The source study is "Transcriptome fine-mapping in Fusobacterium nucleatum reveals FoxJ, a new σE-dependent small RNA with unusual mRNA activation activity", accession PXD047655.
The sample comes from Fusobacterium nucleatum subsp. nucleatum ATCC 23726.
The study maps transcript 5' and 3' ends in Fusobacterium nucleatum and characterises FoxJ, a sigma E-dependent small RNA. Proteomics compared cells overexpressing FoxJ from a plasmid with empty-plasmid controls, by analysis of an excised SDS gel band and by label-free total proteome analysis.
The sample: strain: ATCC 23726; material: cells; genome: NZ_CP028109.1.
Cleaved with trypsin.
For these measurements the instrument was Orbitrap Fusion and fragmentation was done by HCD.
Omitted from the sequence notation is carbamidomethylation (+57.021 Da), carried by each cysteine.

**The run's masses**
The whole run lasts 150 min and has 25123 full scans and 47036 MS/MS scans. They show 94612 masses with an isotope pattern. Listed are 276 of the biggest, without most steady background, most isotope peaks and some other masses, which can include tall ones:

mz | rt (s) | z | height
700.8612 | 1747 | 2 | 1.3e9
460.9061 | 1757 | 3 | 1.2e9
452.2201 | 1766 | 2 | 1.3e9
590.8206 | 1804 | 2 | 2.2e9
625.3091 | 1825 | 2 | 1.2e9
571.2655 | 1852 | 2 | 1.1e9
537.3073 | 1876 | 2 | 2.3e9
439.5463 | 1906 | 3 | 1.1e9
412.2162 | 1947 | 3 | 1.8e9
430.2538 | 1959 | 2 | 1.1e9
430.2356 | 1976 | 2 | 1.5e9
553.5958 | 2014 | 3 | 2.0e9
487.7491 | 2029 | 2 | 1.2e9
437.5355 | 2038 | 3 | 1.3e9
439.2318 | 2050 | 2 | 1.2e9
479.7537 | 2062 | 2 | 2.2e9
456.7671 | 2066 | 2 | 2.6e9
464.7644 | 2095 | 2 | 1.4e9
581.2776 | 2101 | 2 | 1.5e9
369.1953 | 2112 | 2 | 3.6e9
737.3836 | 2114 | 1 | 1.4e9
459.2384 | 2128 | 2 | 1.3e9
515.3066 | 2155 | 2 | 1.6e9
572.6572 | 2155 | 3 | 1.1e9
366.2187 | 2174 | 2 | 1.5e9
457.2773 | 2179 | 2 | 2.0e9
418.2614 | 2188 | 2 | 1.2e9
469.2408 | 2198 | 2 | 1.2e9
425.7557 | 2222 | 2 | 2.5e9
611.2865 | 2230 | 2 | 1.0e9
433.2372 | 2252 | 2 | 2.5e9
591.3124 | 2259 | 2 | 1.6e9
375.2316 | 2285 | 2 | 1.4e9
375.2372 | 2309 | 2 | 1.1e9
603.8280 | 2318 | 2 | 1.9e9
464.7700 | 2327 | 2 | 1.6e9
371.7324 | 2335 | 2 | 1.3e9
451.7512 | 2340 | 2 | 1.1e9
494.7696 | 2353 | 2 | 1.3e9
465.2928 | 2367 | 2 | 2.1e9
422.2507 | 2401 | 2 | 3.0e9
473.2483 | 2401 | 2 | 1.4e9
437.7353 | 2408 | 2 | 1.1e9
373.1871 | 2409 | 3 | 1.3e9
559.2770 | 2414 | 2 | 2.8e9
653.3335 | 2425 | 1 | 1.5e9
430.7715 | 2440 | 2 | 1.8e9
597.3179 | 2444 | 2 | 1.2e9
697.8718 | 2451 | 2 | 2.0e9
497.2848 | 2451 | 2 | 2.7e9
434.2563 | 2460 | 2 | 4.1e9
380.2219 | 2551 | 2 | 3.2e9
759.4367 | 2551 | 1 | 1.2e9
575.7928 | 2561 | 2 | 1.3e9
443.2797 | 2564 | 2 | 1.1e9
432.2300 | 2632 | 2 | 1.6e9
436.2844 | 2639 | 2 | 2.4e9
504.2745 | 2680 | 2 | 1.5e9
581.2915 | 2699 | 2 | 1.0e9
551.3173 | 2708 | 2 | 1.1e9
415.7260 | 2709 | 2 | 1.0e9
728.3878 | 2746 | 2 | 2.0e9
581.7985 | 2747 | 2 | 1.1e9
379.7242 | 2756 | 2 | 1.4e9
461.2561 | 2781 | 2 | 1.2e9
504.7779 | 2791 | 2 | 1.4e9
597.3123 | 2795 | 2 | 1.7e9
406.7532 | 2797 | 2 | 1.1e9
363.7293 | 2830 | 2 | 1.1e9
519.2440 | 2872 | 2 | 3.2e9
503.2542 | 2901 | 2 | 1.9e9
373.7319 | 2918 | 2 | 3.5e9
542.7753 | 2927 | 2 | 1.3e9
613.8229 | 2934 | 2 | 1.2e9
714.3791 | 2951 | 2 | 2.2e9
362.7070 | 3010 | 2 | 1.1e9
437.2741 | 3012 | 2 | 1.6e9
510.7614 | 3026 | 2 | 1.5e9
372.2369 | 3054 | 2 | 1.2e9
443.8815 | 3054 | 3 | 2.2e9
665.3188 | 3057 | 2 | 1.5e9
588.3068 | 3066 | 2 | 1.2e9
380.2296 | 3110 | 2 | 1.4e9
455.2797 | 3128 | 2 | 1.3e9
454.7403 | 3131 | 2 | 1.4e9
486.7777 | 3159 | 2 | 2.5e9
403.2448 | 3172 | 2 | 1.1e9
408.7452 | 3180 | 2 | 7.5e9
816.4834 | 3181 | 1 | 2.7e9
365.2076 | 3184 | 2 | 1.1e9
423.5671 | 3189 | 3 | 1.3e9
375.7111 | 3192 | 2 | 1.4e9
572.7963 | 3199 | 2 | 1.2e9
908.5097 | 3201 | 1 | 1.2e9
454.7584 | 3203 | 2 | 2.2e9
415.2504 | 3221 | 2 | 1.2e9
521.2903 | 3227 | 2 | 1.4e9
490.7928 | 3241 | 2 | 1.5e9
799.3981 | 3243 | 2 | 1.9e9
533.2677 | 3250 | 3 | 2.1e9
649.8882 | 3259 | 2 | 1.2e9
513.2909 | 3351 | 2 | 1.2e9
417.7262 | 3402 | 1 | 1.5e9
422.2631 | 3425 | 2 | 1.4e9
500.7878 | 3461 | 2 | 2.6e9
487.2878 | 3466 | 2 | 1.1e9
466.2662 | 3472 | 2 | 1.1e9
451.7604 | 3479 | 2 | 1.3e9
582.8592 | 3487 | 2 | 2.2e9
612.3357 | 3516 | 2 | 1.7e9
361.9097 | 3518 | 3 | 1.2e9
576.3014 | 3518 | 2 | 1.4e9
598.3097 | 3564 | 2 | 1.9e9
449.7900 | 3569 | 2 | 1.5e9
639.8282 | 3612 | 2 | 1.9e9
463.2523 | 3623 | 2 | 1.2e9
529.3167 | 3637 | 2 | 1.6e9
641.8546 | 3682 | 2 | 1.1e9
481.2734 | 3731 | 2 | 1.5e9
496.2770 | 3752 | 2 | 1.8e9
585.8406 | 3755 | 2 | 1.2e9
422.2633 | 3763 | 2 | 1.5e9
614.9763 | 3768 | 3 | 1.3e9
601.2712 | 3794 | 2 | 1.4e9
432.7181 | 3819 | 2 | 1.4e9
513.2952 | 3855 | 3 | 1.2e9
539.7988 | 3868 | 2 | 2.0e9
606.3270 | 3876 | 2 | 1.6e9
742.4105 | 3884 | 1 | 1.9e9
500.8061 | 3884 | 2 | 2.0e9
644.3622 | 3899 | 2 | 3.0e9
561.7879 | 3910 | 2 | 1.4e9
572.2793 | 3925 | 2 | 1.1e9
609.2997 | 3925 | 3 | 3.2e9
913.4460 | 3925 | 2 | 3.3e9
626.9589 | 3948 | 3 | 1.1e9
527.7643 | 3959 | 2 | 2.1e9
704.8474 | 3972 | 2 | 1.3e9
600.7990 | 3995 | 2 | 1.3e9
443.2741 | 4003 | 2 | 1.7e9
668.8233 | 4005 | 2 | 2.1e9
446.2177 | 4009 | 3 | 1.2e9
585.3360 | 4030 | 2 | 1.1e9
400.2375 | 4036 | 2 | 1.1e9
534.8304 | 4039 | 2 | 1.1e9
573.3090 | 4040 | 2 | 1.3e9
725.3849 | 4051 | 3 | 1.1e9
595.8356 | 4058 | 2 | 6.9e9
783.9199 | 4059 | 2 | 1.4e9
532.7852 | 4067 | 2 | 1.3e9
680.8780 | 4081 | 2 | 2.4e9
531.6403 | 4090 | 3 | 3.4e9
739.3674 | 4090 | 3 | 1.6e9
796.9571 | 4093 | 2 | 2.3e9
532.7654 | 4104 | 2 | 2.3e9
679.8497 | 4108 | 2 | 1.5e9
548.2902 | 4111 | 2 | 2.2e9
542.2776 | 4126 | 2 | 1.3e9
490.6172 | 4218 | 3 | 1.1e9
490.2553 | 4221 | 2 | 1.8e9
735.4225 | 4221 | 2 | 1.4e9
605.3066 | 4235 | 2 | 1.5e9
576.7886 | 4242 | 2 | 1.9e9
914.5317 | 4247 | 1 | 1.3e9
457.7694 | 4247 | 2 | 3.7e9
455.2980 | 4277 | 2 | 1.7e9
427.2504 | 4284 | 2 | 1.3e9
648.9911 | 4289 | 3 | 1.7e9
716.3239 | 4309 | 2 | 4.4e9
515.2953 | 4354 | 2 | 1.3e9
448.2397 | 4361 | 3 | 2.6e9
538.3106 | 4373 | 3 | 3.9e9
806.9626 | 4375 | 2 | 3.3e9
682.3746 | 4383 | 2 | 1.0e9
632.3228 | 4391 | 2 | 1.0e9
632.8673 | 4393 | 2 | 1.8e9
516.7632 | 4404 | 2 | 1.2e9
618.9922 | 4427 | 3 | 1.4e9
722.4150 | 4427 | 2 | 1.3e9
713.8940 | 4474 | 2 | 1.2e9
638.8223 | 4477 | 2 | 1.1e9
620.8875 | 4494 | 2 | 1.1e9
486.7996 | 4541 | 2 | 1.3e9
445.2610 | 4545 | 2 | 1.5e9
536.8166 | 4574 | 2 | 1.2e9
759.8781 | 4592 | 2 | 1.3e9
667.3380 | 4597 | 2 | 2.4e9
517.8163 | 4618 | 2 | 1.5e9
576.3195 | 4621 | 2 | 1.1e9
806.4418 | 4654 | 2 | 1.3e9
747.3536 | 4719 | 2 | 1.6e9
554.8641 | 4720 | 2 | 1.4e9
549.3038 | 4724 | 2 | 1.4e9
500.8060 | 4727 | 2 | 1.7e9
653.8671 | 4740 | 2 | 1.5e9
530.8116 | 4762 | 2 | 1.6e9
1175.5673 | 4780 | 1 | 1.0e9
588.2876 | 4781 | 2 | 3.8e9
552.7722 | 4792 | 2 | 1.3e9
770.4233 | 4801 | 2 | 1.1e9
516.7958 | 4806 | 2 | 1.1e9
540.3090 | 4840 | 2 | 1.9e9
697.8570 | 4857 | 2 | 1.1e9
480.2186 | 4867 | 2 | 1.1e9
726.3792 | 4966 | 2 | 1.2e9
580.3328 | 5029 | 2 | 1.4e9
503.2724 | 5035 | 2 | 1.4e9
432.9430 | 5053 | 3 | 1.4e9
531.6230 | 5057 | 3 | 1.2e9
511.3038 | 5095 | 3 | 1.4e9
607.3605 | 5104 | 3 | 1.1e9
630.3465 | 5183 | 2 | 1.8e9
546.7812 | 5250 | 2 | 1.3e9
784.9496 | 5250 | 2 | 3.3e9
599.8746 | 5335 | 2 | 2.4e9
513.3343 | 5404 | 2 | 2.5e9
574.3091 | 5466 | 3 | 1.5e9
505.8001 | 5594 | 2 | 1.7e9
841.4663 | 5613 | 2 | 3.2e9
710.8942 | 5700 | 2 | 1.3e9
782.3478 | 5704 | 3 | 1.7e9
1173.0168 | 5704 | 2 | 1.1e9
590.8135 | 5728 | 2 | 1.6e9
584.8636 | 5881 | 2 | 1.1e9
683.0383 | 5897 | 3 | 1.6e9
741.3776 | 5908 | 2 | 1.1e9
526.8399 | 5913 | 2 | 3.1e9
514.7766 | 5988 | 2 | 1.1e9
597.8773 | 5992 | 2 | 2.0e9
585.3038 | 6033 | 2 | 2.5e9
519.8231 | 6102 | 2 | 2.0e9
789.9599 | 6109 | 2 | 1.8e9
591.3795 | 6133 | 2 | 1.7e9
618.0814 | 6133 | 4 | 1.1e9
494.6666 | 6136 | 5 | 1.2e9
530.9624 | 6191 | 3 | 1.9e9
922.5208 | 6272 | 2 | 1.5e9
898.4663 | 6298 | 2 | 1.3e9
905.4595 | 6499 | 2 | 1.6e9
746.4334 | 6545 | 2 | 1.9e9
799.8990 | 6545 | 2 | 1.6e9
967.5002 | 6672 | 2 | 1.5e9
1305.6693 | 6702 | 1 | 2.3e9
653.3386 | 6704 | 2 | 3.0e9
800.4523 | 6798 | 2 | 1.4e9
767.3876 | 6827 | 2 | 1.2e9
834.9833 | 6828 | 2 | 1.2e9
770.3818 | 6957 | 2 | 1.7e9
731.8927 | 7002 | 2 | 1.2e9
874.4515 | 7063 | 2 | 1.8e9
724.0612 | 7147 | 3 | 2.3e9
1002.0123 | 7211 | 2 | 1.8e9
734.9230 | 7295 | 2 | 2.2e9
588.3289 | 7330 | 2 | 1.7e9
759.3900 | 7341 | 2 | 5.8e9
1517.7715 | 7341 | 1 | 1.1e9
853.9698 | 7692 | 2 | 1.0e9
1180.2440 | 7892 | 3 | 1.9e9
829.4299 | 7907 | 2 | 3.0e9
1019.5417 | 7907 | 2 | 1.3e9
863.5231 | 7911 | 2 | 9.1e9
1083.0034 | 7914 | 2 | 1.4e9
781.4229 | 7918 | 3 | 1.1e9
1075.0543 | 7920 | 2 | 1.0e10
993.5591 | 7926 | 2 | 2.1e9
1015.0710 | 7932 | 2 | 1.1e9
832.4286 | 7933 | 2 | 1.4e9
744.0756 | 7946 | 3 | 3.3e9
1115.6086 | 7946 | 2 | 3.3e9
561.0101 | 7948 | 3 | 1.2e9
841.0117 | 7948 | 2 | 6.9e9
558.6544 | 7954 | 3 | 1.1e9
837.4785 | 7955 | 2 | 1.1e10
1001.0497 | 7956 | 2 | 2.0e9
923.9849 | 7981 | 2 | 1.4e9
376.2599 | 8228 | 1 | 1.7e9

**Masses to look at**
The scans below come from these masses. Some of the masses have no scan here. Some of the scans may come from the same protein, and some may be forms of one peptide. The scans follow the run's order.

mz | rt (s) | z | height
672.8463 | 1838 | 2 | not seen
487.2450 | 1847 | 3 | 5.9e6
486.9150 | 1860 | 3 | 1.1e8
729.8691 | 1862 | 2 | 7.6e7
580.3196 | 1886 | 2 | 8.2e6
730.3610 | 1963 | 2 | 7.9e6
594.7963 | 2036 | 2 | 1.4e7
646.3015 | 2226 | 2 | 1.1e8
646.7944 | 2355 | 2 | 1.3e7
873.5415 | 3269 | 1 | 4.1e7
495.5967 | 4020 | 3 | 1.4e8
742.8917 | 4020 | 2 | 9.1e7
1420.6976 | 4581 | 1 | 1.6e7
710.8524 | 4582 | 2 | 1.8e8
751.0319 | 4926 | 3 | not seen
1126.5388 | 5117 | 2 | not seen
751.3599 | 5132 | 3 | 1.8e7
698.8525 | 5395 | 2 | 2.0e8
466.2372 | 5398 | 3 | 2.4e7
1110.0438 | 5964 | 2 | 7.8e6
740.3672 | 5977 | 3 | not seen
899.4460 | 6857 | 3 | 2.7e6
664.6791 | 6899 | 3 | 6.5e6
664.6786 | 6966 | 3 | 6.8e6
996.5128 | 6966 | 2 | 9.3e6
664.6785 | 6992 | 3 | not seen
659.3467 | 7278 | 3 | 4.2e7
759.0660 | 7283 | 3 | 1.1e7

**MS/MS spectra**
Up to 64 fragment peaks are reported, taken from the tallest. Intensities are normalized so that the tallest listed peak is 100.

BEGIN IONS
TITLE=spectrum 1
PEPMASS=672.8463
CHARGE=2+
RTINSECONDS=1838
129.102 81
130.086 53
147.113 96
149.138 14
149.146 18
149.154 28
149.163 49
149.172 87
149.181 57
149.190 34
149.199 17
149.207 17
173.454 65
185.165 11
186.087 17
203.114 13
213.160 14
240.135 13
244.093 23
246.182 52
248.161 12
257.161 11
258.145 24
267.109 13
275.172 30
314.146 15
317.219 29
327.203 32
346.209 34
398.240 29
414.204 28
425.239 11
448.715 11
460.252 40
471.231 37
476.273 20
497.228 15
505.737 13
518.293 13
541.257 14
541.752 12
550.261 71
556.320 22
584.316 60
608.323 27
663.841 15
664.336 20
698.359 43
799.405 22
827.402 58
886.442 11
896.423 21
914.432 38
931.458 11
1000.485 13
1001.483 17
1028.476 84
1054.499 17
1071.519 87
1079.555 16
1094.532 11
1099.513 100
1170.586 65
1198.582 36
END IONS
Putative peptide: RGEQINESNAVK (0.99)
Peaks accounted for: b10 = 1099.513; y1 = 147.113; a10 = 1071.519; b9 = 1028.476; y1-18 = 129.102; b10^2 = 550.261; y11-18 = 1170.586; b5 = 584.316; b7 = 827.402; y1-17 = 130.086; y2 = 246.182; b6 = 698.359; b8 = 914.432; b4 = 471.231; b11 = 1198.582; y3 = 317.219; b7^2 = 414.204; internal-NE = 244.093; a5 = 556.320; a7 = 799.405; b8-18 = 896.423; parent-17^2 = 664.336; internal-NA = 186.087; parent-18^2 = 663.841; b10-18^2 = 541.257; y5 = 518.293; b9-18^2 = 505.737; a9 = 1000.485; b10-17^2 = 541.752; b8-18^2 = 448.715; a8 = 886.442

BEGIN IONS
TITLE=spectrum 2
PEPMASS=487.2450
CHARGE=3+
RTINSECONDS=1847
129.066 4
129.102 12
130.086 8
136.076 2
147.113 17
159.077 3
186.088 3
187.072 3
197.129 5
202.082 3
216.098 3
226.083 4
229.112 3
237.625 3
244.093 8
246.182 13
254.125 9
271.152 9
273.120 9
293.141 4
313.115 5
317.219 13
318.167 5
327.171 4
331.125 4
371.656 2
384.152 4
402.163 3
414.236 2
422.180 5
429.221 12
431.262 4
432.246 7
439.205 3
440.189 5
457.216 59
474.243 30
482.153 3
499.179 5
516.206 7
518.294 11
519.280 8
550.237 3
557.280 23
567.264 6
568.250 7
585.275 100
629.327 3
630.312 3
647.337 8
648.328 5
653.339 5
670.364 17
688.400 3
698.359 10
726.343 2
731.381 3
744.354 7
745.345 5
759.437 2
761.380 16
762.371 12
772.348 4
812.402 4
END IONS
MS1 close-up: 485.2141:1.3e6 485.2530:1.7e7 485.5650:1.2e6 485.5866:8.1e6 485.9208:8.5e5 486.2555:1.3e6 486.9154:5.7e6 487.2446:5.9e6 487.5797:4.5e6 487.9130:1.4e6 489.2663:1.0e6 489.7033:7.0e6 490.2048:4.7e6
Putative peptide: NRGEQINESNAVK isolated at M+1 (0.70); else NRGEQINESN(deam)AVK (0.10); else NRGEQIN(deam)ESNAVK (0.05)
Fragments explained for the leading candidate: b5 = 585.275; b4 = 457.216; y10-18^2 = 557.280; a6 = 670.364; y1 = 147.113; y7 = 761.380; y3 = 317.219; y2 = 246.182; y1-18 = 129.102; y8-17^2 = 429.221; y5 = 518.294; b6 = 698.359; b2 = 271.152; b2-17 = 254.125; internal-SNA = 273.120; y6 = 647.337; y1-17 = 130.086; internal-NE = 244.093; y7-17 = 744.354; b5-17 = 568.250; b5-18 = 567.264; internal-NES-18 = 313.115; b4-17 = 440.189; y4 = 431.262; internal-NES = 331.125; b7 = 812.402; b5^2 = 293.141; internal-NE-18 = 226.083; internal-SN = 202.082; internal-ESNA = 402.163; internal-GE = 187.072; b4-18 = 439.205; internal-NE-28 = 216.098; y6-18 = 629.327; internal-GE-28 = 159.077; b4^2 = 229.112; y6-17 = 630.312; internal-NA = 186.088; y4-17 = 414.236

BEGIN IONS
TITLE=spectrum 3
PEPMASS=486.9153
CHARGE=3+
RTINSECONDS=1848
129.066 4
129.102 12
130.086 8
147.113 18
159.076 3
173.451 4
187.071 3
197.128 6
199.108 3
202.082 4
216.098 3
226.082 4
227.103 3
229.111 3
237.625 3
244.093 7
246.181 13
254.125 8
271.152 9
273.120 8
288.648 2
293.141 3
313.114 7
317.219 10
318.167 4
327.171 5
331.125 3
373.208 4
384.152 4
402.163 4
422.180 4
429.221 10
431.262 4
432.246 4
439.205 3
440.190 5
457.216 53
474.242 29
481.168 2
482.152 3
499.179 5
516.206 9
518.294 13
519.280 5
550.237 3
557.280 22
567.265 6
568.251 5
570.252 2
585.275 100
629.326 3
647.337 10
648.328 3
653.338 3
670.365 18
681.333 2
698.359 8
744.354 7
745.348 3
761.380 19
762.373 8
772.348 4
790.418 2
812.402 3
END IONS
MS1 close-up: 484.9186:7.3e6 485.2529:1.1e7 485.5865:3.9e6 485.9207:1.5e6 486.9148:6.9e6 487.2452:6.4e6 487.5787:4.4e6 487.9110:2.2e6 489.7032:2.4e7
Against scan 1, the neutral mass is about 114.05 Da heavier. Recurring here: scan 1's y1, y2, y3 and y5. Moved by the same mass: scan 1's b4 to 585.275 (b5 here), b5 to 698.359 (b6 here), b6 to 812.402 (b7 here).
Putative peptide: NRGEQINESNAVK (0.99)
Peaks accounted for: b5 = 585.275; b4 = 457.216; y10-18^2 = 557.280; y7 = 761.380; y1 = 147.113; a6 = 670.365; y5 = 518.294; y2 = 246.181; y1-18 = 129.102; y3 = 317.219; y8-17^2 = 429.221; y6 = 647.337; b2 = 271.152; internal-SNA = 273.120; b6 = 698.359; b2-17 = 254.125; y1-17 = 130.086; internal-NE = 244.093; y7-17 = 744.354; internal-NES-18 = 313.114; b5-18 = 567.265; b4-17 = 440.190; b5-17 = 568.251; internal-SN = 202.082; y4 = 431.262; internal-ESNA = 402.163; internal-NE-18 = 226.082; b7 = 812.402; internal-NES = 331.125; internal-GE = 187.071; b4^2 = 229.111; y6-18 = 629.326; internal-NE-28 = 216.098; b5^2 = 293.141; b4-18 = 439.205; internal-GE-28 = 159.076; b6-17 = 681.333

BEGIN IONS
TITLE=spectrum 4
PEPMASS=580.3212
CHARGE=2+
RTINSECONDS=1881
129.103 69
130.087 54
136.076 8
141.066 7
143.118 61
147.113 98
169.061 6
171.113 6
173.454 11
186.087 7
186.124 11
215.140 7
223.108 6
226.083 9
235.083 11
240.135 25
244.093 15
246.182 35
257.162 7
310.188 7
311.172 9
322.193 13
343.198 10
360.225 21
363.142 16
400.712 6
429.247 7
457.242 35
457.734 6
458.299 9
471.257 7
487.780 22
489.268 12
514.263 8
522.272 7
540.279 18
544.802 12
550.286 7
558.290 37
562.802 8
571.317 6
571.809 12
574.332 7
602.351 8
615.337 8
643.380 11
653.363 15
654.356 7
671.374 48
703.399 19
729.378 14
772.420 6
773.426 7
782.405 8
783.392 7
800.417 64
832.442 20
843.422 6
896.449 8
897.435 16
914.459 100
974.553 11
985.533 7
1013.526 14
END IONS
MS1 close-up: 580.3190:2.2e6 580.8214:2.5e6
Putative peptide: ANK(me)ETIENVK (0.65); else ANK(me)ETLENVK (0.25)
Fragments explained for the leading candidate: b8 = 914.459; y1 = 147.113; y1-18 = 129.103; b7 = 800.417; y1-17 = 130.087; b6 = 671.374; b5 = 558.290; y2 = 246.182; b4 = 457.242; y8^2 = 487.780; y3 = 360.225; y7 = 832.442; y6 = 703.399; b5-18 = 540.279; b8-17 = 897.435; internal-EN = 244.093; b6-18 = 653.363; b9 = 1013.526; parent-17^2 = 571.809; y9^2 = 544.802; y4 = 489.268; y8 = 974.553; a6 = 643.380; y3-17 = 343.198; internal-EN-18 = 226.083; b3-17 = 311.172; b8-18 = 896.449; y5 = 602.351; b7-18 = 782.405; internal-TI = 215.140; a4 = 429.247; b7-17 = 783.392; internal-NK(me) = 257.162; b2 = 186.087; a9 = 985.533; b3-18 = 310.188; y4-18 = 471.257; b2-17 = 169.061; b8^2 = 457.734; a7 = 772.420; parent-18^2 = 571.317; b7^2 = 400.712

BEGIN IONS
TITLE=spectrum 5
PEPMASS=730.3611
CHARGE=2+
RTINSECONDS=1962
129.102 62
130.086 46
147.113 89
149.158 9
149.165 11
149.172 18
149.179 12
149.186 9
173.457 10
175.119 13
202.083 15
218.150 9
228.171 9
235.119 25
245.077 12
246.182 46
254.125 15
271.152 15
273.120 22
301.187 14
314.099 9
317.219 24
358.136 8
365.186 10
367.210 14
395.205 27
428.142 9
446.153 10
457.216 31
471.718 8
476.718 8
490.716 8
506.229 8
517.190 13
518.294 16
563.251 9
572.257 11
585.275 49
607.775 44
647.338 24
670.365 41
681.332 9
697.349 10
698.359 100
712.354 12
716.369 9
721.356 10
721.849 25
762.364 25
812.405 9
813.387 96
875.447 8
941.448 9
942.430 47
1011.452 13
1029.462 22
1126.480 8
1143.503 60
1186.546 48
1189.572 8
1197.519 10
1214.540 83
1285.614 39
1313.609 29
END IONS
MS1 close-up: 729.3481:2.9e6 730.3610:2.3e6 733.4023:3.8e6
Relative to scan 3, this peptide measures about 0.98 Da heavier. Shared peaks include that scan's b4, b5, b6, y1, y2, y3, y5 and y6. Shifted by that mass: that scan's b7 to 813.387, y7 to 762.364.
Putative peptide: NRGEQIN(deam)ESNAVK (0.99)
Peaks accounted for: b6 = 698.359; b7 = 813.387; y1 = 147.113; b11 = 1214.540; y1-18 = 129.102; b10 = 1143.503; b5 = 585.275; a11 = 1186.546; b8 = 942.430; y1-17 = 130.086; y2 = 246.182; b11^2 = 607.775; a6 = 670.365; a12 = 1285.614; b4 = 457.216; b12 = 1313.609; y7 = 762.364; parent-17^2 = 721.849; y6 = 647.338; y3 = 317.219; b9 = 1029.462; internal-SNA = 273.120; y5 = 518.294; internal-SN = 202.083; b2 = 271.152; b2-17 = 254.125; b9-18 = 1011.452; internal-N(deam)E = 245.077; b10^2 = 572.257; b11-17 = 1197.519; internal-N(deam)ESN = 446.153; parent-18^2 = 721.356; b6-17 = 681.332; b10-18^2 = 563.251; y2-18 = 228.171; y11 = 1189.572; y8 = 875.447; b8^2 = 471.718; b9-18^2 = 506.229; b10-17 = 1126.480

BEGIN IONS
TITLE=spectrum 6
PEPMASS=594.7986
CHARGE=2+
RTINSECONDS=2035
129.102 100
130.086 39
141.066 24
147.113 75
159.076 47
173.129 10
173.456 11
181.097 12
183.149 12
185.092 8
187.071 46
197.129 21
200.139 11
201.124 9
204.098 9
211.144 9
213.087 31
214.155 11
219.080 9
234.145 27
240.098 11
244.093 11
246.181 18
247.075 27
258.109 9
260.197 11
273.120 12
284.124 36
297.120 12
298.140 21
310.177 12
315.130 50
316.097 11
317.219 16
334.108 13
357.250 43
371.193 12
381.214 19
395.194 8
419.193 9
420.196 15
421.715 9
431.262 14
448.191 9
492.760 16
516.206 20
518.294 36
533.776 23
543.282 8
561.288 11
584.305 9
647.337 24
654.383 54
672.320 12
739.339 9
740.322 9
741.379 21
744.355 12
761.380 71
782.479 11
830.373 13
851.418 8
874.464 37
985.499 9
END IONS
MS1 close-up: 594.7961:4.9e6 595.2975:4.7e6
Compared with scan 1, this peptide measures about 156.10 Da lighter. Recurring here: that scan's y1, y2, y3 and y5. Moved by the same mass: that scan's b4 to 315.130 (b3 here).
Putative peptide: GEQINESNAVK (0.99)
Peaks accounted for: y1-18 = 129.102; y1 = 147.113; y7 = 761.380; b3 = 315.130; a2 = 159.076; b2 = 187.071; y1-17 = 130.086; y8 = 874.464; y5 = 518.294; y6 = 647.337; y2 = 246.181; y3 = 317.219; y9-18^2 = 492.760; y4 = 431.262; internal-SNA = 273.120; internal-EQI = 371.193; y7-17 = 744.355; b3-18 = 297.120; b7-18 = 740.322; y9-17 = 985.499
Looks chimeric with: MDSAKPAEPLK, 2+, precursor 593.81. Ions: b2 = 247.075; y2 = 260.197; b3 = 334.108; y3 = 357.250; y6 = 654.383; y7 = 782.479; b8 = 830.373

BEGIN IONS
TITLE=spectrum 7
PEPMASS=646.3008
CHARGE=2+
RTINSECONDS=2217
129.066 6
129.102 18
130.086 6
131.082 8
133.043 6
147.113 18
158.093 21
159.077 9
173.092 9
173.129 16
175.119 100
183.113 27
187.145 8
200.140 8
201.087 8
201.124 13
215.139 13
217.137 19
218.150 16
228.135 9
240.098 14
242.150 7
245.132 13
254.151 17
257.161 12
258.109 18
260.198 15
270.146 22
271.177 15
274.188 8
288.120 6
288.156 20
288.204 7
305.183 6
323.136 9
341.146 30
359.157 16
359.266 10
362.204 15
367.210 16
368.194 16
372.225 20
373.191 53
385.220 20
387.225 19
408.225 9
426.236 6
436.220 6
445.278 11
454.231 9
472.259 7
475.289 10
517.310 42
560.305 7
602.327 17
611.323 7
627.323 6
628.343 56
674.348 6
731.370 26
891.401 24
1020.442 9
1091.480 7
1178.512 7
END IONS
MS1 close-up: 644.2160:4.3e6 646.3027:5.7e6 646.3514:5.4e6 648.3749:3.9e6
Putative peptide: LSAECGNDNIAK (0.99)
Peaks accounted for: b2-18 = 183.113; y7 = 731.370; y8 = 891.401; y1-18 = 129.102; y1 = 147.113; b3-18 = 254.151; y2 = 218.150; a2 = 173.129; b2 = 201.124; y4 = 445.278; y9 = 1020.442; y2-18 = 200.140; y11 = 1178.512; y5 = 560.305; y10 = 1091.480; internal-SAE = 288.120; y1-17 = 130.086; imm(C(cam)) = 133.043; y6 = 674.348

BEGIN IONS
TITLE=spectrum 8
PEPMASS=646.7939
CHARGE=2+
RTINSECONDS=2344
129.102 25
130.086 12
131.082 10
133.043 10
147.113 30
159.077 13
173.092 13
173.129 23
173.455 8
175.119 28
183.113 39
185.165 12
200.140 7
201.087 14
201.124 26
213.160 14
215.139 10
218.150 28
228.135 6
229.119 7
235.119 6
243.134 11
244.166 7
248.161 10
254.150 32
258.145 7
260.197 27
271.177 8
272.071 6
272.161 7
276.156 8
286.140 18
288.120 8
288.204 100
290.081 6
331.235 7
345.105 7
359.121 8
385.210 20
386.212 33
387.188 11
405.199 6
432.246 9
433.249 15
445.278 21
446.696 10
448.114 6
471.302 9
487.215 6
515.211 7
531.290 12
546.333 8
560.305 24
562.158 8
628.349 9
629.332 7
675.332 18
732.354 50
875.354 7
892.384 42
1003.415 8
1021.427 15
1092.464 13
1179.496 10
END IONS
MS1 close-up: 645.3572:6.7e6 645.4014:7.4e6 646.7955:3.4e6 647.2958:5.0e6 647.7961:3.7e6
Relative to scan 7, the neutral mass is about 0.99 Da heavier. Shared peaks include scan 7's b2, y1, y2, y4 and y5. Shifted by that mass: scan 7's y6 to 675.332, y7 to 732.354, y8 to 892.384, y9 to 1021.427, y10 to 1092.464.
Putative peptide: LSAECGN(deam)DNIAK (0.98)
Peaks accounted for: y7 = 732.354; y8 = 892.384; b2-18 = 183.113; b3-18 = 254.150; y1 = 147.113; y2 = 218.150; b2 = 201.124; y1-18 = 129.102; y5 = 560.305; a2 = 173.129; y4 = 445.278; y6 = 675.332; y9 = 1021.427; internal-AE = 201.087; internal-SA = 159.077; y10 = 1092.464; internal-AE-28 = 173.092; y1-17 = 130.086; y11 = 1179.496; imm(C(cam)) = 133.043; y8^2 = 446.696; internal-SA-28 = 131.082; y9-18 = 1003.415; internal-SAE = 288.120; y2-18 = 200.140; y3 = 331.235; b3 = 272.161; a3 = 244.166; internal-N(deam)DN = 345.105; y8-17 = 875.354; internal-EC-18 = 272.071; internal-NI = 228.135; internal-EC = 290.081; internal-CGN(deam)D = 448.114

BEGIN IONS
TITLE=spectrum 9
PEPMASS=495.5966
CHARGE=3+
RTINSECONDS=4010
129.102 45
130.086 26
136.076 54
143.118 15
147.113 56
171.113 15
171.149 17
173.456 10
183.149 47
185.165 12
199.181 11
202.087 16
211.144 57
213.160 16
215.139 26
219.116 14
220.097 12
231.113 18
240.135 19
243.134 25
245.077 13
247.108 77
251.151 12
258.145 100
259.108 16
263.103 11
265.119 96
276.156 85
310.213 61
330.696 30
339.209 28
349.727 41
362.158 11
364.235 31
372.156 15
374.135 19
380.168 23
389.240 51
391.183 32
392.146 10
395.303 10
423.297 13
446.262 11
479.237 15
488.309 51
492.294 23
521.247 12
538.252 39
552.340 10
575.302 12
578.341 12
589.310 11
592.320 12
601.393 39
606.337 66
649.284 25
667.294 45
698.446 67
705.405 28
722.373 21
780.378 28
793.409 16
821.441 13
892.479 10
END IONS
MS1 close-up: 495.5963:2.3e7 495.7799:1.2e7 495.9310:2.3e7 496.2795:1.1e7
Putative peptide: LIHQNVLEFDEK (0.99)
Peaks accounted for: y2-18 = 258.145; y2 = 276.156; b5 = 606.337; y1 = 147.113; y1-18 = 129.102; y5 = 667.294; y4 = 538.252; y3 = 391.183; b3 = 364.235; b6 = 705.405; y6 = 780.378; y1-17 = 130.086; y5-18 = 649.284; b4 = 492.294; internal-HQN = 380.168; internal-EFD-18 = 374.135; internal-HQNV = 479.237; a5 = 578.341; a2 = 199.181; b5-17 = 589.310; internal-EFD = 392.146
Looks chimeric with: VAVFEGIEK, 2+, precursor 496.28. Ions: b2 = 171.113; y3 = 389.240; y4 = 446.262; y5 = 575.302; y6 = 722.373; y7 = 821.441; y8 = 892.479

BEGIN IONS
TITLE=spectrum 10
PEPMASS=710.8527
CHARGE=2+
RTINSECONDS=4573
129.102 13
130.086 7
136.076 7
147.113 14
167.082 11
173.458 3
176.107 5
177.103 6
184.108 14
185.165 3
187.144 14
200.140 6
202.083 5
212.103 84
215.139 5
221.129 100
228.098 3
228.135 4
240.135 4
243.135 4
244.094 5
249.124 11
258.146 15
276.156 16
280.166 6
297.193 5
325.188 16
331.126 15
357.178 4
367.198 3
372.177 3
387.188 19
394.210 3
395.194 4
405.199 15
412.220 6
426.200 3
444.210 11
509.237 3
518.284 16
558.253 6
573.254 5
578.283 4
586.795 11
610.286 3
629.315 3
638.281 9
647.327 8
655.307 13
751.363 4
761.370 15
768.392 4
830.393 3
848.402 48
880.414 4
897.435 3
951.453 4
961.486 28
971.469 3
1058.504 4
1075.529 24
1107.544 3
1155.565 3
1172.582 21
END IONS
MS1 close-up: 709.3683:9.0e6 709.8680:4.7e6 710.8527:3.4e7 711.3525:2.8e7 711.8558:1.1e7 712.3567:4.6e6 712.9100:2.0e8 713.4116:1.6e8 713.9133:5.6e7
Putative peptide: TFPNISNEIEEK (0.99)
Peaks accounted for: a2 = 221.129; internal-PN = 212.103; y7 = 848.402; y8 = 961.486; y9 = 1075.529; y10 = 1172.582; y3-18 = 387.188; internal-PNI = 325.188; y4 = 518.284; y2 = 276.156; y3 = 405.199; y2-18 = 258.146; y6 = 761.370; internal-SNE = 331.126; internal-PN-28 = 184.108; y1 = 147.113; internal-PNISNE = 655.307; y1-18 = 129.102; internal-ISNE = 444.210; b2 = 249.124; y10^2 = 586.795; y5 = 647.327; y1-17 = 130.086; internal-NI-28 = 200.140; internal-PNIS = 412.220; internal-NE = 244.094; internal-EI-28 = 215.139; internal-SN = 202.083; y9-17 = 1058.504; y10-17^2 = 578.283; internal-NEI = 357.178; internal-NI = 228.135; internal-EI = 243.135; internal-EIE = 372.177; y7-18 = 830.393; y5-18 = 629.315; y10-17 = 1155.565

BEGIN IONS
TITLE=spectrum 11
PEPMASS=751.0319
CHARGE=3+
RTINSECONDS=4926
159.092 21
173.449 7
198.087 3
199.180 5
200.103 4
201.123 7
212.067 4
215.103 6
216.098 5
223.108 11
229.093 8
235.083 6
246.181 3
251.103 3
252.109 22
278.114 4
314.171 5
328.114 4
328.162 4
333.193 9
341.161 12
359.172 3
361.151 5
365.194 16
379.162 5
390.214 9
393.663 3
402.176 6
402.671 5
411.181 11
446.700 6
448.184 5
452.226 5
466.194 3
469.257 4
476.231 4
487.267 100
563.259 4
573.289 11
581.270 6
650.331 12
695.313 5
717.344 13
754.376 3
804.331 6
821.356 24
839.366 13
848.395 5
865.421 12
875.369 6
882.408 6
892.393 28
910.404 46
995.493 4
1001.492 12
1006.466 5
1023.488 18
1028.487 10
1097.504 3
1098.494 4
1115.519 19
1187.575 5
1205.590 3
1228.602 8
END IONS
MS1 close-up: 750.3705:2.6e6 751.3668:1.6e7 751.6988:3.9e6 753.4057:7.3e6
Putative peptide: NHLSENGSAILSYNTYPGWK (0.99)
Peaks accounted for: y4 = 487.267; b9 = 910.404; b9-18 = 892.393; b8-18 = 821.356; b2 = 252.109; imm(W) = 159.092; y9 = 1115.519; b10 = 1023.488; b3 = 365.194; b8 = 839.366; y7 = 865.421; y5 = 650.331; internal-PGW = 341.161; b8-18^2 = 411.181; internal-SY-28 = 223.108; y8 = 1028.487; y3 = 390.214; y2 = 333.193; y10 = 1228.602; internal-LS = 201.123; b9-18^2 = 446.700; b2-17 = 235.083; b5 = 581.270; a9 = 882.408; b4 = 452.226; b6 = 695.313; y7-17 = 848.395; internal-NT = 216.098; internal-YNT-18 = 361.151; internal-YNT = 379.162; b10-17 = 1006.466; y4-18 = 469.257; b5-18 = 563.259; internal-YN = 278.114; y9-17 = 1098.494; a10 = 995.493; internal-SY = 251.103; y9-18 = 1097.504; b12-18 = 1205.590; internal-SYNT = 466.194; internal-NT-18 = 198.087

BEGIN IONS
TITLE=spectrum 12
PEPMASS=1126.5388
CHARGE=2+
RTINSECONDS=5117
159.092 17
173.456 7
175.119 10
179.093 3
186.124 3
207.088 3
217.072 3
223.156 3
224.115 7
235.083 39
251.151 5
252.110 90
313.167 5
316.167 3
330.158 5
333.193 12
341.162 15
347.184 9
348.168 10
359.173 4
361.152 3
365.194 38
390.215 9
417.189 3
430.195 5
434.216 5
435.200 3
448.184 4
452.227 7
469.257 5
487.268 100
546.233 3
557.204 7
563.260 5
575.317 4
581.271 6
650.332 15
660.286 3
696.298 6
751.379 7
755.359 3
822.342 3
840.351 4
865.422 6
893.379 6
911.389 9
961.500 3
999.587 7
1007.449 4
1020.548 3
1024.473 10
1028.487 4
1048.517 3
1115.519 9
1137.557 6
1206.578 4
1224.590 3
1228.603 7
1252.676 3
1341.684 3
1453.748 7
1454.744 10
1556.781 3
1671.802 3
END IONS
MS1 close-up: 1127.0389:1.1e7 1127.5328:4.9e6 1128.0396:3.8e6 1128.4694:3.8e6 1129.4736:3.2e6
Relative to scan 11, this peptide measures about 0.99 Da heavier. Shared peaks include scan 11's y2, y3, y4, y5, y7, y8, y9 and y10. Shifted by that mass: that scan's b6 to 696.298, b8 to 840.351, b9 to 911.389, b10 to 1024.473.
Putative peptide: NHLSEN(deam)GSAILSYNTYPGWK (0.99)
Peaks accounted for: y4 = 487.268; b2 = 252.110; b2-17 = 235.083; b3 = 365.194; imm(W) = 159.092; internal-PGW = 341.162; y5 = 650.332; y2 = 333.193; b3-17 = 348.168; b10 = 1024.473; b3-18 = 347.184; y3 = 390.215; b9 = 911.389; y9 = 1115.519; b4 = 452.227; y10 = 1228.603; y6 = 751.379; a2 = 224.115; b6 = 696.298; b9-18 = 893.379; y7 = 865.422; b11 = 1137.557; b5 = 581.271; b5-18 = 563.260; internal-HL = 251.151; b4-18 = 434.216; y4-18 = 469.257; y8 = 1028.487; b12-18 = 1206.578; b10-17 = 1007.449; b8 = 840.351; b4-17 = 435.200; y14 = 1556.781; y15 = 1671.802; b8-18 = 822.342; y2-17 = 316.167; y11 = 1341.684; b12 = 1224.590; internal-HL-28 = 223.156

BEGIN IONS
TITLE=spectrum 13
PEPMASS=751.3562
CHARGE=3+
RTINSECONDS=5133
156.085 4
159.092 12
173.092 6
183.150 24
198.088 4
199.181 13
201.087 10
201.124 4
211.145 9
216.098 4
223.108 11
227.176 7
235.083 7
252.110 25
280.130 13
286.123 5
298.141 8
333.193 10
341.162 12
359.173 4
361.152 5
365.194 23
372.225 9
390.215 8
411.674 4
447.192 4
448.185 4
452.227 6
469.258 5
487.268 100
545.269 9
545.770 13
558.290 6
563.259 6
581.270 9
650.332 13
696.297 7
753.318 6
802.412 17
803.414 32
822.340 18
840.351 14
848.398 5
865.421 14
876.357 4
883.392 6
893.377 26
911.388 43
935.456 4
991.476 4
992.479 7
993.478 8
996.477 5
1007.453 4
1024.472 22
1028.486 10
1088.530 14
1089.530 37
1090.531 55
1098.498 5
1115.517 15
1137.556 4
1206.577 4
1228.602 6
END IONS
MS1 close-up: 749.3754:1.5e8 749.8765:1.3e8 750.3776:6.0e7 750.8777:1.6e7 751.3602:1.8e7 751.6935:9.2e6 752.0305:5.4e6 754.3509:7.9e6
Same neutral mass as scan 12, in a different charge state and at about the same time. The peaks in common include scan 12's y2, y3, y4, y5, y7, y8, y9 and y10.
Putative peptide: NHLSEN(deam)GSAILSYNTYPGWK (0.99)
Peaks accounted for: y4 = 487.268; b9 = 911.388; b9-18 = 893.377; b2 = 252.110; b3 = 365.194; b10 = 1024.472; b8-18 = 822.340; y9 = 1115.517; b8 = 840.351; y7 = 865.421; internal-IL-28 = 199.181; y5 = 650.332; imm(W) = 159.092; internal-PGW = 341.162; y8 = 1028.486; y2 = 333.193; b5 = 581.270; y3 = 390.215; internal-IL = 227.176; y18-17^2 = 992.479; b2-17 = 235.083; b6 = 696.297; b5-18 = 563.259; b7 = 753.318; b4 = 452.227; y10 = 1228.602; a9 = 883.392; a10 = 996.477; y4-18 = 469.258; y7-17 = 848.398; y9-17 = 1098.498; b10-17 = 1007.453; internal-NT = 216.098; internal-LS = 201.124; b8-18^2 = 411.674; b12-18 = 1206.577; b9-18^2 = 447.192; internal-NT-18 = 198.088; b11 = 1137.556

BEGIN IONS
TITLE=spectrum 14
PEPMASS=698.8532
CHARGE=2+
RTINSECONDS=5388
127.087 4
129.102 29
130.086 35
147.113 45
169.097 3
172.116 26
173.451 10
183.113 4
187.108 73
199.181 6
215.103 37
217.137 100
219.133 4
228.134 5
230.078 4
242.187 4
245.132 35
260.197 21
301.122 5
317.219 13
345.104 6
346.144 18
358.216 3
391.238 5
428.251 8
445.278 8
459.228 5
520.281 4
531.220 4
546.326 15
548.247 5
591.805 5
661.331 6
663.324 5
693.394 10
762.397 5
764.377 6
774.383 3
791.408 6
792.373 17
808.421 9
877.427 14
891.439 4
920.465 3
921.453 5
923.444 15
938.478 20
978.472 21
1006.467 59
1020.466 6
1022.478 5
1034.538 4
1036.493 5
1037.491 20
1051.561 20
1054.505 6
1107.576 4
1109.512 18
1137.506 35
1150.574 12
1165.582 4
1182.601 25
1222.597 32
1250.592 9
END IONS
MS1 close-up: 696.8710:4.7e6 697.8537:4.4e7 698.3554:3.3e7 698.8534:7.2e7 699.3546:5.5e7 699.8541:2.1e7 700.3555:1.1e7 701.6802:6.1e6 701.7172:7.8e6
Putative peptide: DVMLFRDEMLK (0.99)
Peaks accounted for: a2 = 187.108; b8 = 1006.467; y1 = 147.113; b2 = 215.103; b9 = 1137.506; y1-17 = 130.086; a10 = 1222.597; y1-18 = 129.102; y9 = 1182.601; a8 = 978.472; y2 = 260.197; y7 = 938.478; y8 = 1051.561; a9 = 1109.512; b3 = 346.144; b7 = 877.427; b10 = 1250.592; y6 = 791.408; internal-FRDE = 548.247; y7-17 = 921.453; b6 = 762.397; b4 = 459.228; y3 = 391.238; y9^2 = 591.805; y9-17 = 1165.582; y8-17 = 1034.538; y2-18 = 242.187; y4 = 520.281; y7-18 = 920.465; y6-17 = 774.383
Looks chimeric with: MLLNDDFTQGLK, 2+, precursor 697.85. Ions: b2 = 245.132; y3 = 317.219; b3 = 358.216; y4 = 445.278; y5 = 546.326; y6 = 693.394; y7 = 808.421; y8 = 923.444; y9 = 1037.491; y10 = 1150.574

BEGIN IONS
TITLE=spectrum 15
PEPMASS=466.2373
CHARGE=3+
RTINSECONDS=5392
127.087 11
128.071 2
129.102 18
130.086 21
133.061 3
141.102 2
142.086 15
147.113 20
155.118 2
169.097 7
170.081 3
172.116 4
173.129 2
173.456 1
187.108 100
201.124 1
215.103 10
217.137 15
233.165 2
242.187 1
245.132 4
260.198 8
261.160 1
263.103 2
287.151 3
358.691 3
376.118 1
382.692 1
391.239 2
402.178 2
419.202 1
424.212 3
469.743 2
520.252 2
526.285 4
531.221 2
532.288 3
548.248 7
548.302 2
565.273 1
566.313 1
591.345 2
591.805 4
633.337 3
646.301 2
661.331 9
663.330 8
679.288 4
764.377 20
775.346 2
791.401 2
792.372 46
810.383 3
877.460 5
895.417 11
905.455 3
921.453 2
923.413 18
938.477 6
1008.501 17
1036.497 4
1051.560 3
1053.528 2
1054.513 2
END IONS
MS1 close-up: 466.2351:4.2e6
Same neutral mass as scan 14, in a different charge state and at about the same time. Shared peaks include that scan's b2, y1, y2, y3, y7, y8 and y9^2.
Putative peptide: DVMLFRDEMLK (0.99)
Peaks accounted for: a2 = 187.108; y1-17 = 130.086; y1 = 147.113; y1-18 = 129.102; b2 = 215.103; y2 = 260.198; internal-FRDE = 548.248; y7 = 938.477; y9^2 = 591.805; y8^2 = 526.285; y8 = 1051.560; internal-LFRD = 532.288; internal-MLFR = 548.302; y7^2 = 469.743; y7-17 = 921.453; y3 = 391.239; y2-18 = 242.187; internal-FRD = 419.202; internal-DEM = 376.118

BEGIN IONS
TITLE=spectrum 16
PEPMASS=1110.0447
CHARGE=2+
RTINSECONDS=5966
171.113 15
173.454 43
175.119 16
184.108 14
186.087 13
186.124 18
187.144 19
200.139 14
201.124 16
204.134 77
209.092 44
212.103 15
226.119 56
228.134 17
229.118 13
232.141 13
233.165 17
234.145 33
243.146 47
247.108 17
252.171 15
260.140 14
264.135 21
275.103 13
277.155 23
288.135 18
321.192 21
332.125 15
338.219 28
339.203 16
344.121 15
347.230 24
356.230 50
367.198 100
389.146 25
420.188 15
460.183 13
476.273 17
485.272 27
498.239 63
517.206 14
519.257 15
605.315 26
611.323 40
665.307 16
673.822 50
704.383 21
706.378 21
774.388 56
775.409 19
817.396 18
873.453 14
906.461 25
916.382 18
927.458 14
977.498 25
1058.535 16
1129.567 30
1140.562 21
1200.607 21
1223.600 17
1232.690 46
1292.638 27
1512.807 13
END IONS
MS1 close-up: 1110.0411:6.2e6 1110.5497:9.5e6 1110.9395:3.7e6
Putative peptide: NKLENN(deam)NVYANAVYLMYGK (0.45); else NKLEN(deam)NNVYANAVYLMYGK (0.30); else NKLENNN(deam)VYANAVYLMYGK (0.20)
Fragments explained for the leading candidate: y3 = 367.198; y2 = 204.134; y4 = 498.239; b2-17 = 226.119; y6 = 774.388; b12^2 = 673.822; b3 = 356.230; b2 = 243.146; y5 = 611.323; y10 = 1129.567; b3-18 = 338.219; b4 = 485.272; y11 = 1292.638; internal-YL = 277.155; y2-18 = 186.124; b3-17 = 339.203; b12-17^2 = 665.307; y9 = 1058.535; internal-YANA = 420.188; internal-NN(deam)N = 344.121; internal-AV = 171.113; b8 = 927.458; y7 = 873.453; internal-AN = 186.087

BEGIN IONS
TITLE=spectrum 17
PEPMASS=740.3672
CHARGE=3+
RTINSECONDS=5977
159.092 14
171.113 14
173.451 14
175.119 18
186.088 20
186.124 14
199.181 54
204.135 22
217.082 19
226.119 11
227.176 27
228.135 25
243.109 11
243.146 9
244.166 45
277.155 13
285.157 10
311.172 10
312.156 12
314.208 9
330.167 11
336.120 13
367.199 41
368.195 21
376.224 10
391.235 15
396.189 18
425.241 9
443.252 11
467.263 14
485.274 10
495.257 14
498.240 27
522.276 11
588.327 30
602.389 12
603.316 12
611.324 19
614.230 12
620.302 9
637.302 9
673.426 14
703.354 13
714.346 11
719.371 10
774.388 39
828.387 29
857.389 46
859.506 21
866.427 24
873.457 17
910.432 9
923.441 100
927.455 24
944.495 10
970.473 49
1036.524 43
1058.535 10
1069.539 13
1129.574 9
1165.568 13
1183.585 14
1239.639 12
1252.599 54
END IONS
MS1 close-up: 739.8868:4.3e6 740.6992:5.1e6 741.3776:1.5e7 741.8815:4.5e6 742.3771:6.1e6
Putative peptide: NKLENN(deam)NVYANAVYLMYGK (0.60); else NKLEN(deam)NNVYANAVYLMYGK (0.35)
Fragments explained for the leading candidate: y3 = 367.199; y6 = 774.388; b7 = 828.387; y4 = 498.240; b8 = 927.455; y2 = 204.135; y5 = 611.324; y7 = 873.457; b4-18 = 467.263; y2-18 = 186.124; b2-17 = 226.119; b6 = 714.346; y8 = 944.495; y9 = 1058.535; internal-NAV = 285.157; internal-VYL = 376.224; b4 = 485.274; b8-17 = 910.432; y10 = 1129.574; b2 = 243.146

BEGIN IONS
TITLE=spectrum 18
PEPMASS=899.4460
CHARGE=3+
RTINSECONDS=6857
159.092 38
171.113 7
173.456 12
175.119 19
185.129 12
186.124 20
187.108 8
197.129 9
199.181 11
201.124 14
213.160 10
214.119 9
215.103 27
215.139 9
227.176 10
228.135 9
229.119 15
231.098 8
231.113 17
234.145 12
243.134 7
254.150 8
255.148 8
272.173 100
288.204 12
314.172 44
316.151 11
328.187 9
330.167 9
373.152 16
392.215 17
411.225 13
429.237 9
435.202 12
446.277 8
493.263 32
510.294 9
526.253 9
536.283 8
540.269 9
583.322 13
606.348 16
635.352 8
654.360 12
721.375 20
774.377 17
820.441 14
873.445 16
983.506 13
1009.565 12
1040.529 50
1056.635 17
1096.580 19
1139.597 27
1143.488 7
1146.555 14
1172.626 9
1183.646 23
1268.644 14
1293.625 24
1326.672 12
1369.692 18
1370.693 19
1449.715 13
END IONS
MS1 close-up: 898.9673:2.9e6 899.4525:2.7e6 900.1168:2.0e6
Putative peptide: LGKFDYIICHGVFSWVNEEVQR (0.90)
Peaks accounted for: imm(W) = 159.092; y10 = 1293.625; y1 = 175.119; y6 = 774.377; y7 = 873.445; y9 = 1146.555; y12 = 1449.715; b4 = 446.277; b2 = 171.113

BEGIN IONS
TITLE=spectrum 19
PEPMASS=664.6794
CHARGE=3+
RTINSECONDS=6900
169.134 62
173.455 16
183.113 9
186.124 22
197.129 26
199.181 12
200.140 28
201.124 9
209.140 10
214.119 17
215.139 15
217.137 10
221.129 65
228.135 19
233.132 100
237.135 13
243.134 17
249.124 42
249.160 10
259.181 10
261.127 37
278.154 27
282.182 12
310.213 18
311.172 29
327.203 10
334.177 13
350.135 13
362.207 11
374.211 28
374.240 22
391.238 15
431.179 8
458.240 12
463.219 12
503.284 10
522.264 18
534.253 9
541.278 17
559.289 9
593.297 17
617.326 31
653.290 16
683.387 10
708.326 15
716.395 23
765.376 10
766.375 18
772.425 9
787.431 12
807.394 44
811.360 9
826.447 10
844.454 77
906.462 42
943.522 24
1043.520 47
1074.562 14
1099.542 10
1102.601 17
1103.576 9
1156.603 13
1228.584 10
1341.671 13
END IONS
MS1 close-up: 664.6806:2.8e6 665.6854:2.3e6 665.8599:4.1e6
Putative peptide: M(ox)LLEYGLIHVVDSDLMK (0.99)
Peaks accounted for: a2 = 233.132; y9 = 1043.520; y7 = 807.394; y8 = 906.462; b2 = 261.127; b3 = 374.211; y2 = 278.154; b2-64 = 197.129; b3-64 = 310.213; y9^2 = 522.264; y5 = 593.297; y3 = 391.238; y6 = 708.326; y10 = 1156.603; internal-YGL = 334.177; internal-EYG = 350.135; internal-LEYG = 463.219; b7-64 = 772.425; internal-DSDL = 431.179
Looks chimeric with: TFLPVNFTMVGAVNEGGIK, 3+, precursor 665.35. Ions: b2 = 249.124; b3 = 362.207; y4 = 374.240; y5 = 503.284; y6 = 617.326; y7 = 716.395; y8 = 787.431; y9 = 844.454; y10 = 943.522; y11 = 1074.562

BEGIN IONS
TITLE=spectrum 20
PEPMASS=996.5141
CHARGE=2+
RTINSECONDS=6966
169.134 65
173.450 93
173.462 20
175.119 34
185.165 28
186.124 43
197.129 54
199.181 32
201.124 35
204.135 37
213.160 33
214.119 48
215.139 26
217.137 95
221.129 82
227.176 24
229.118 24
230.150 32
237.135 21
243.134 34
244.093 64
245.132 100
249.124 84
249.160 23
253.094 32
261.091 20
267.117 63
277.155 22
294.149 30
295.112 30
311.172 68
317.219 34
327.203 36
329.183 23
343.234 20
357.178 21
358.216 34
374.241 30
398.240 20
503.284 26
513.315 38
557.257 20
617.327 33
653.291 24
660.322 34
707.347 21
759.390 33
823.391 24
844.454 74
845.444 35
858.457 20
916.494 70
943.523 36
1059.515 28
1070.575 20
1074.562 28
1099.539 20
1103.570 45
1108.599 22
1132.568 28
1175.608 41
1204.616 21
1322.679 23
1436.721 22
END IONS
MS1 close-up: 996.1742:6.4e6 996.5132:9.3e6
Putative peptide: MLLEYGLIHVVDSDLM(ox)K (0.90)
Peaks accounted for: b2 = 245.132; a2 = 217.137; b3 = 358.216; y6-64 = 660.322; y7-64 = 759.390; y2-64 = 230.150; y2 = 294.149; y9 = 1059.515; y7 = 823.391; y10-64 = 1108.599; b6 = 707.347; y8-64 = 858.457; b9 = 1070.575; y3-64 = 343.234

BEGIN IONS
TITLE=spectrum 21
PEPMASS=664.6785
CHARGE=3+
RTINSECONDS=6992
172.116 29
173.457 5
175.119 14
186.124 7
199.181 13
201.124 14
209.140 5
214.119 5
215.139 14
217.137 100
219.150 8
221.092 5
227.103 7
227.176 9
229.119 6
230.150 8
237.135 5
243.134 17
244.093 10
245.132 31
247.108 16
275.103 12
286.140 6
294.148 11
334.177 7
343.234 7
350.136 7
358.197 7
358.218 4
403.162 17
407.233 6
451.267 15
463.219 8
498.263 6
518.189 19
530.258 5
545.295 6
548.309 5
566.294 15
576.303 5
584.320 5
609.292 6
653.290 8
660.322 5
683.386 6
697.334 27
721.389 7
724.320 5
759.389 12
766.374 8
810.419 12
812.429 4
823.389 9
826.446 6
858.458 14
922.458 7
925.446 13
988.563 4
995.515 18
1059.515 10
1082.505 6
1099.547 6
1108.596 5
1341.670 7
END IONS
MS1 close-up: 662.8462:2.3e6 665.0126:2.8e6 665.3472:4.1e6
Same neutral mass as scan 20, in a different charge state and at about the same time. The peaks in common include that scan's b2, b3, y2, y7 and y9.
Putative peptide: MLLEYGLIHVVDSDLM(ox)K (0.99)
Peaks accounted for: a2 = 217.137; b2 = 245.132; y9-64 = 995.515; y8-64 = 858.458; y7-64 = 759.389; y2 = 294.148; y9 = 1059.515; y7 = 823.389; y2-64 = 230.150; internal-LEYG = 463.219; y8 = 922.458; internal-YGL = 334.177; y3-64 = 343.234; internal-EYG = 350.136; y3 = 407.233; y5 = 609.292; y9-64^2 = 498.263; y5-64 = 545.295; y10-64 = 1108.596; y6-64 = 660.322; y6 = 724.320; y9^2 = 530.258; b3 = 358.218

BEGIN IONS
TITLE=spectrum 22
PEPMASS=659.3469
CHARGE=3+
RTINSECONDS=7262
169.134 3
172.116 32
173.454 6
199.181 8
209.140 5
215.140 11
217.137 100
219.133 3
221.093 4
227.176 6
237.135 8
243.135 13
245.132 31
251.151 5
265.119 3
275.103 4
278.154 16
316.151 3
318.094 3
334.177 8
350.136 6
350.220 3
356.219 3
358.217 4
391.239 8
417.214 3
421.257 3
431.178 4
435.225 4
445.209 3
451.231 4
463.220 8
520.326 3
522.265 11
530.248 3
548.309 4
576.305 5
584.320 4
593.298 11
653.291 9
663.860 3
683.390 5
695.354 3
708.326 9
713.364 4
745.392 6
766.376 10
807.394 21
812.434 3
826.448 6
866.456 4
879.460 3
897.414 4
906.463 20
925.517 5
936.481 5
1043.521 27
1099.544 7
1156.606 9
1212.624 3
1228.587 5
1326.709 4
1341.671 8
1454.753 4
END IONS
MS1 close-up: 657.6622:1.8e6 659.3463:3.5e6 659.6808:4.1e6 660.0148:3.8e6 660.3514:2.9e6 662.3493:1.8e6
Relative to scan 20, this peptide measures about 15.99 Da lighter. Recurring here: that scan's b2 and b3. Shifted by that mass: that scan's y2 to 278.154, y7 to 807.394, y9 to 1043.521.
Putative peptide: MLLEYGLIHVVDSDLMK (0.99)
Peaks accounted for: a2 = 217.137; b2 = 245.132; y9 = 1043.521; y7 = 807.394; y8 = 906.463; y2 = 278.154; internal-LE = 243.135; y9^2 = 522.265; y5 = 593.298; internal-LE-28 = 215.140; y6 = 708.326; y10 = 1156.606; internal-YGL = 334.177; internal-LL-28 = 199.181; internal-HV = 237.135; y3 = 391.239; internal-LEYG = 463.220; internal-LL = 227.176; internal-EYG = 350.136; y13^2 = 745.392; internal-HV-28 = 209.140; internal-IH = 251.151; b3 = 358.217; y12 = 1326.709; internal-HVVD = 451.231; y15^2 = 866.456; internal-DSDL = 431.178; internal-YG = 221.093; internal-IHV = 350.220; y12^2 = 663.860; internal-DSD = 318.094; internal-GLIH = 421.257; internal-LLE = 356.219; internal-SDL = 316.151

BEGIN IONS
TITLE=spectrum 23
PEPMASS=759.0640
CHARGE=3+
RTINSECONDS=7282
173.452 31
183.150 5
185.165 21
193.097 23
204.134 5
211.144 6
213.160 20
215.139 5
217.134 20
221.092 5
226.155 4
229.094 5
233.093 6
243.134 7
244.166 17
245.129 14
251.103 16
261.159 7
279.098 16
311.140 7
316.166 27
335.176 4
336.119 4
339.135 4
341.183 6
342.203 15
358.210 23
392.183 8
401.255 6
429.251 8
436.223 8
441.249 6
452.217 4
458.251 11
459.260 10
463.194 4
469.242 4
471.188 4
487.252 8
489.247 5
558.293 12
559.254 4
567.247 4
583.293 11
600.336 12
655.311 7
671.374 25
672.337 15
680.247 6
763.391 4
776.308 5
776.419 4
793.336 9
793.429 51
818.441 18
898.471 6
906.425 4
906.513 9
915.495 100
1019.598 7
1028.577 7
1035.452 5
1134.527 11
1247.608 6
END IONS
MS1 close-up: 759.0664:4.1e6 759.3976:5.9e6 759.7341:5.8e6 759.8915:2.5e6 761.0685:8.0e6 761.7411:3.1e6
Putative peptide: VLEIGCSFGGNIIPFALENPK (0.99)
Peaks accounted for: y8 = 915.495; y15-18^2 = 793.429; internal-PFA = 316.166; y6 = 671.374; y3 = 358.210; a2 = 185.165; b2 = 213.160; internal-PF-28 = 217.134; y7 = 818.441; y2 = 244.166; b6 = 672.337; b3 = 342.203; internal-PF = 245.129; y5 = 600.336; internal-PFALE = 558.293; b11 = 1134.527; y8^2 = 458.251; internal-IPFA = 429.251; y4 = 487.252; internal-LE = 243.134; y9 = 1028.577; internal-IP = 211.144; b12 = 1247.608; y8-17 = 898.471; y3-17 = 341.183; internal-LE-28 = 215.139; internal-IP-28 = 183.150; internal-GGN = 229.094; y2-18 = 226.155; y4-18 = 469.242

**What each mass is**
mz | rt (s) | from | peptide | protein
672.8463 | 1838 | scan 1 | RGEQINESNAVK | Methyltransferase domain protein (D5RBN9)
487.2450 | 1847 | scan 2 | NRGEQINESNAVK isolated at M+1 (modification uncertain) | Methyltransferase domain protein (D5RBN9)
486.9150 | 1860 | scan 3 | NRGEQINESNAVK | Methyltransferase domain protein (D5RBN9)
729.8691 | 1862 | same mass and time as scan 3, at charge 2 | NRGEQINESNAVK | Methyltransferase domain protein (D5RBN9)
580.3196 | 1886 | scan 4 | ANK(me)ETIENVK (I or L uncertain) | Methyltransferase domain protein (D5RBN9)
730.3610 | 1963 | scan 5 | NRGEQIN(deam)ESNAVK | Methyltransferase domain protein (D5RBN9)
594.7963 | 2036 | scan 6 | GEQINESNAVK | Methyltransferase domain protein (D5RBN9)
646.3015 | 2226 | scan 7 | LSAECGNDNIAK | Methyltransferase domain protein (D5RBN9)
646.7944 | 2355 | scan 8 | LSAECGN(deam)DNIAK | Methyltransferase domain protein (D5RBN9)
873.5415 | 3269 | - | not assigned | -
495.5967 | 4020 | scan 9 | LIHQNVLEFDEK | Methyltransferase domain protein (D5RBN9)
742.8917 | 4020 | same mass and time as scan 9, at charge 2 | LIHQNVLEFDEK | Methyltransferase domain protein (D5RBN9)
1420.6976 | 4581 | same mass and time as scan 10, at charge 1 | TFPNISNEIEEK | Methyltransferase domain protein (D5RBN9)
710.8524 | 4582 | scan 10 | TFPNISNEIEEK | Methyltransferase domain protein (D5RBN9)
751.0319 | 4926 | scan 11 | NHLSENGSAILSYNTYPGWK | Methyltransferase domain protein (D5RBN9)
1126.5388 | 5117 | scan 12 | NHLSEN(deam)GSAILSYNTYPGWK | Methyltransferase domain protein (D5RBN9)
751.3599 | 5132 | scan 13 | NHLSEN(deam)GSAILSYNTYPGWK | Methyltransferase domain protein (D5RBN9)
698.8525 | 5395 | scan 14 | DVMLFRDEMLK | Methyltransferase domain protein (D5RBN9)
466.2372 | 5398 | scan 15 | DVMLFRDEMLK | Methyltransferase domain protein (D5RBN9)
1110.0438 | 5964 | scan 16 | NKLENN(deam)NVYANAVYLMYGK (site uncertain) | Methyltransferase domain protein (D5RBN9)
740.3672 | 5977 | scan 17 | NKLENN(deam)NVYANAVYLMYGK (site uncertain) | Methyltransferase domain protein (D5RBN9)
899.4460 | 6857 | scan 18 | LGKFDYIICHGVFSWVNEEVQR | Methyltransferase domain protein (D5RBN9)
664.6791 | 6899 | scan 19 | M(ox)LLEYGLIHVVDSDLMK | Methyltransferase domain protein (D5RBN9)
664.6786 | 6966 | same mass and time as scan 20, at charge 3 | MLLEYGLIHVVDSDLM(ox)K | Methyltransferase domain protein (D5RBN9)
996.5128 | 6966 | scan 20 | MLLEYGLIHVVDSDLM(ox)K | Methyltransferase domain protein (D5RBN9)
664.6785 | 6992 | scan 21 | MLLEYGLIHVVDSDLM(ox)K | Methyltransferase domain protein (D5RBN9)
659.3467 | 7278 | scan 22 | MLLEYGLIHVVDSDLMK | Methyltransferase domain protein (D5RBN9)
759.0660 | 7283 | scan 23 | VLEIGCSFGGNIIPFALENPK | Methyltransferase domain protein (D5RBN9)

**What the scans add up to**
- Scans 1, 2, 3, 4, 5, 6, 7, 8, 9, 10, 11, 12, 13, 14, 15, 16, 17, 18, 19, 20, 21, 22 and 23: 13 peptides of Methyltransferase domain protein (HMPREF0397_0624, D5RBN9). These scans cover residues 2-11, 54-74, 104-137, 145-164, 171-194, 248-288 and 382-400 of its 517 residues.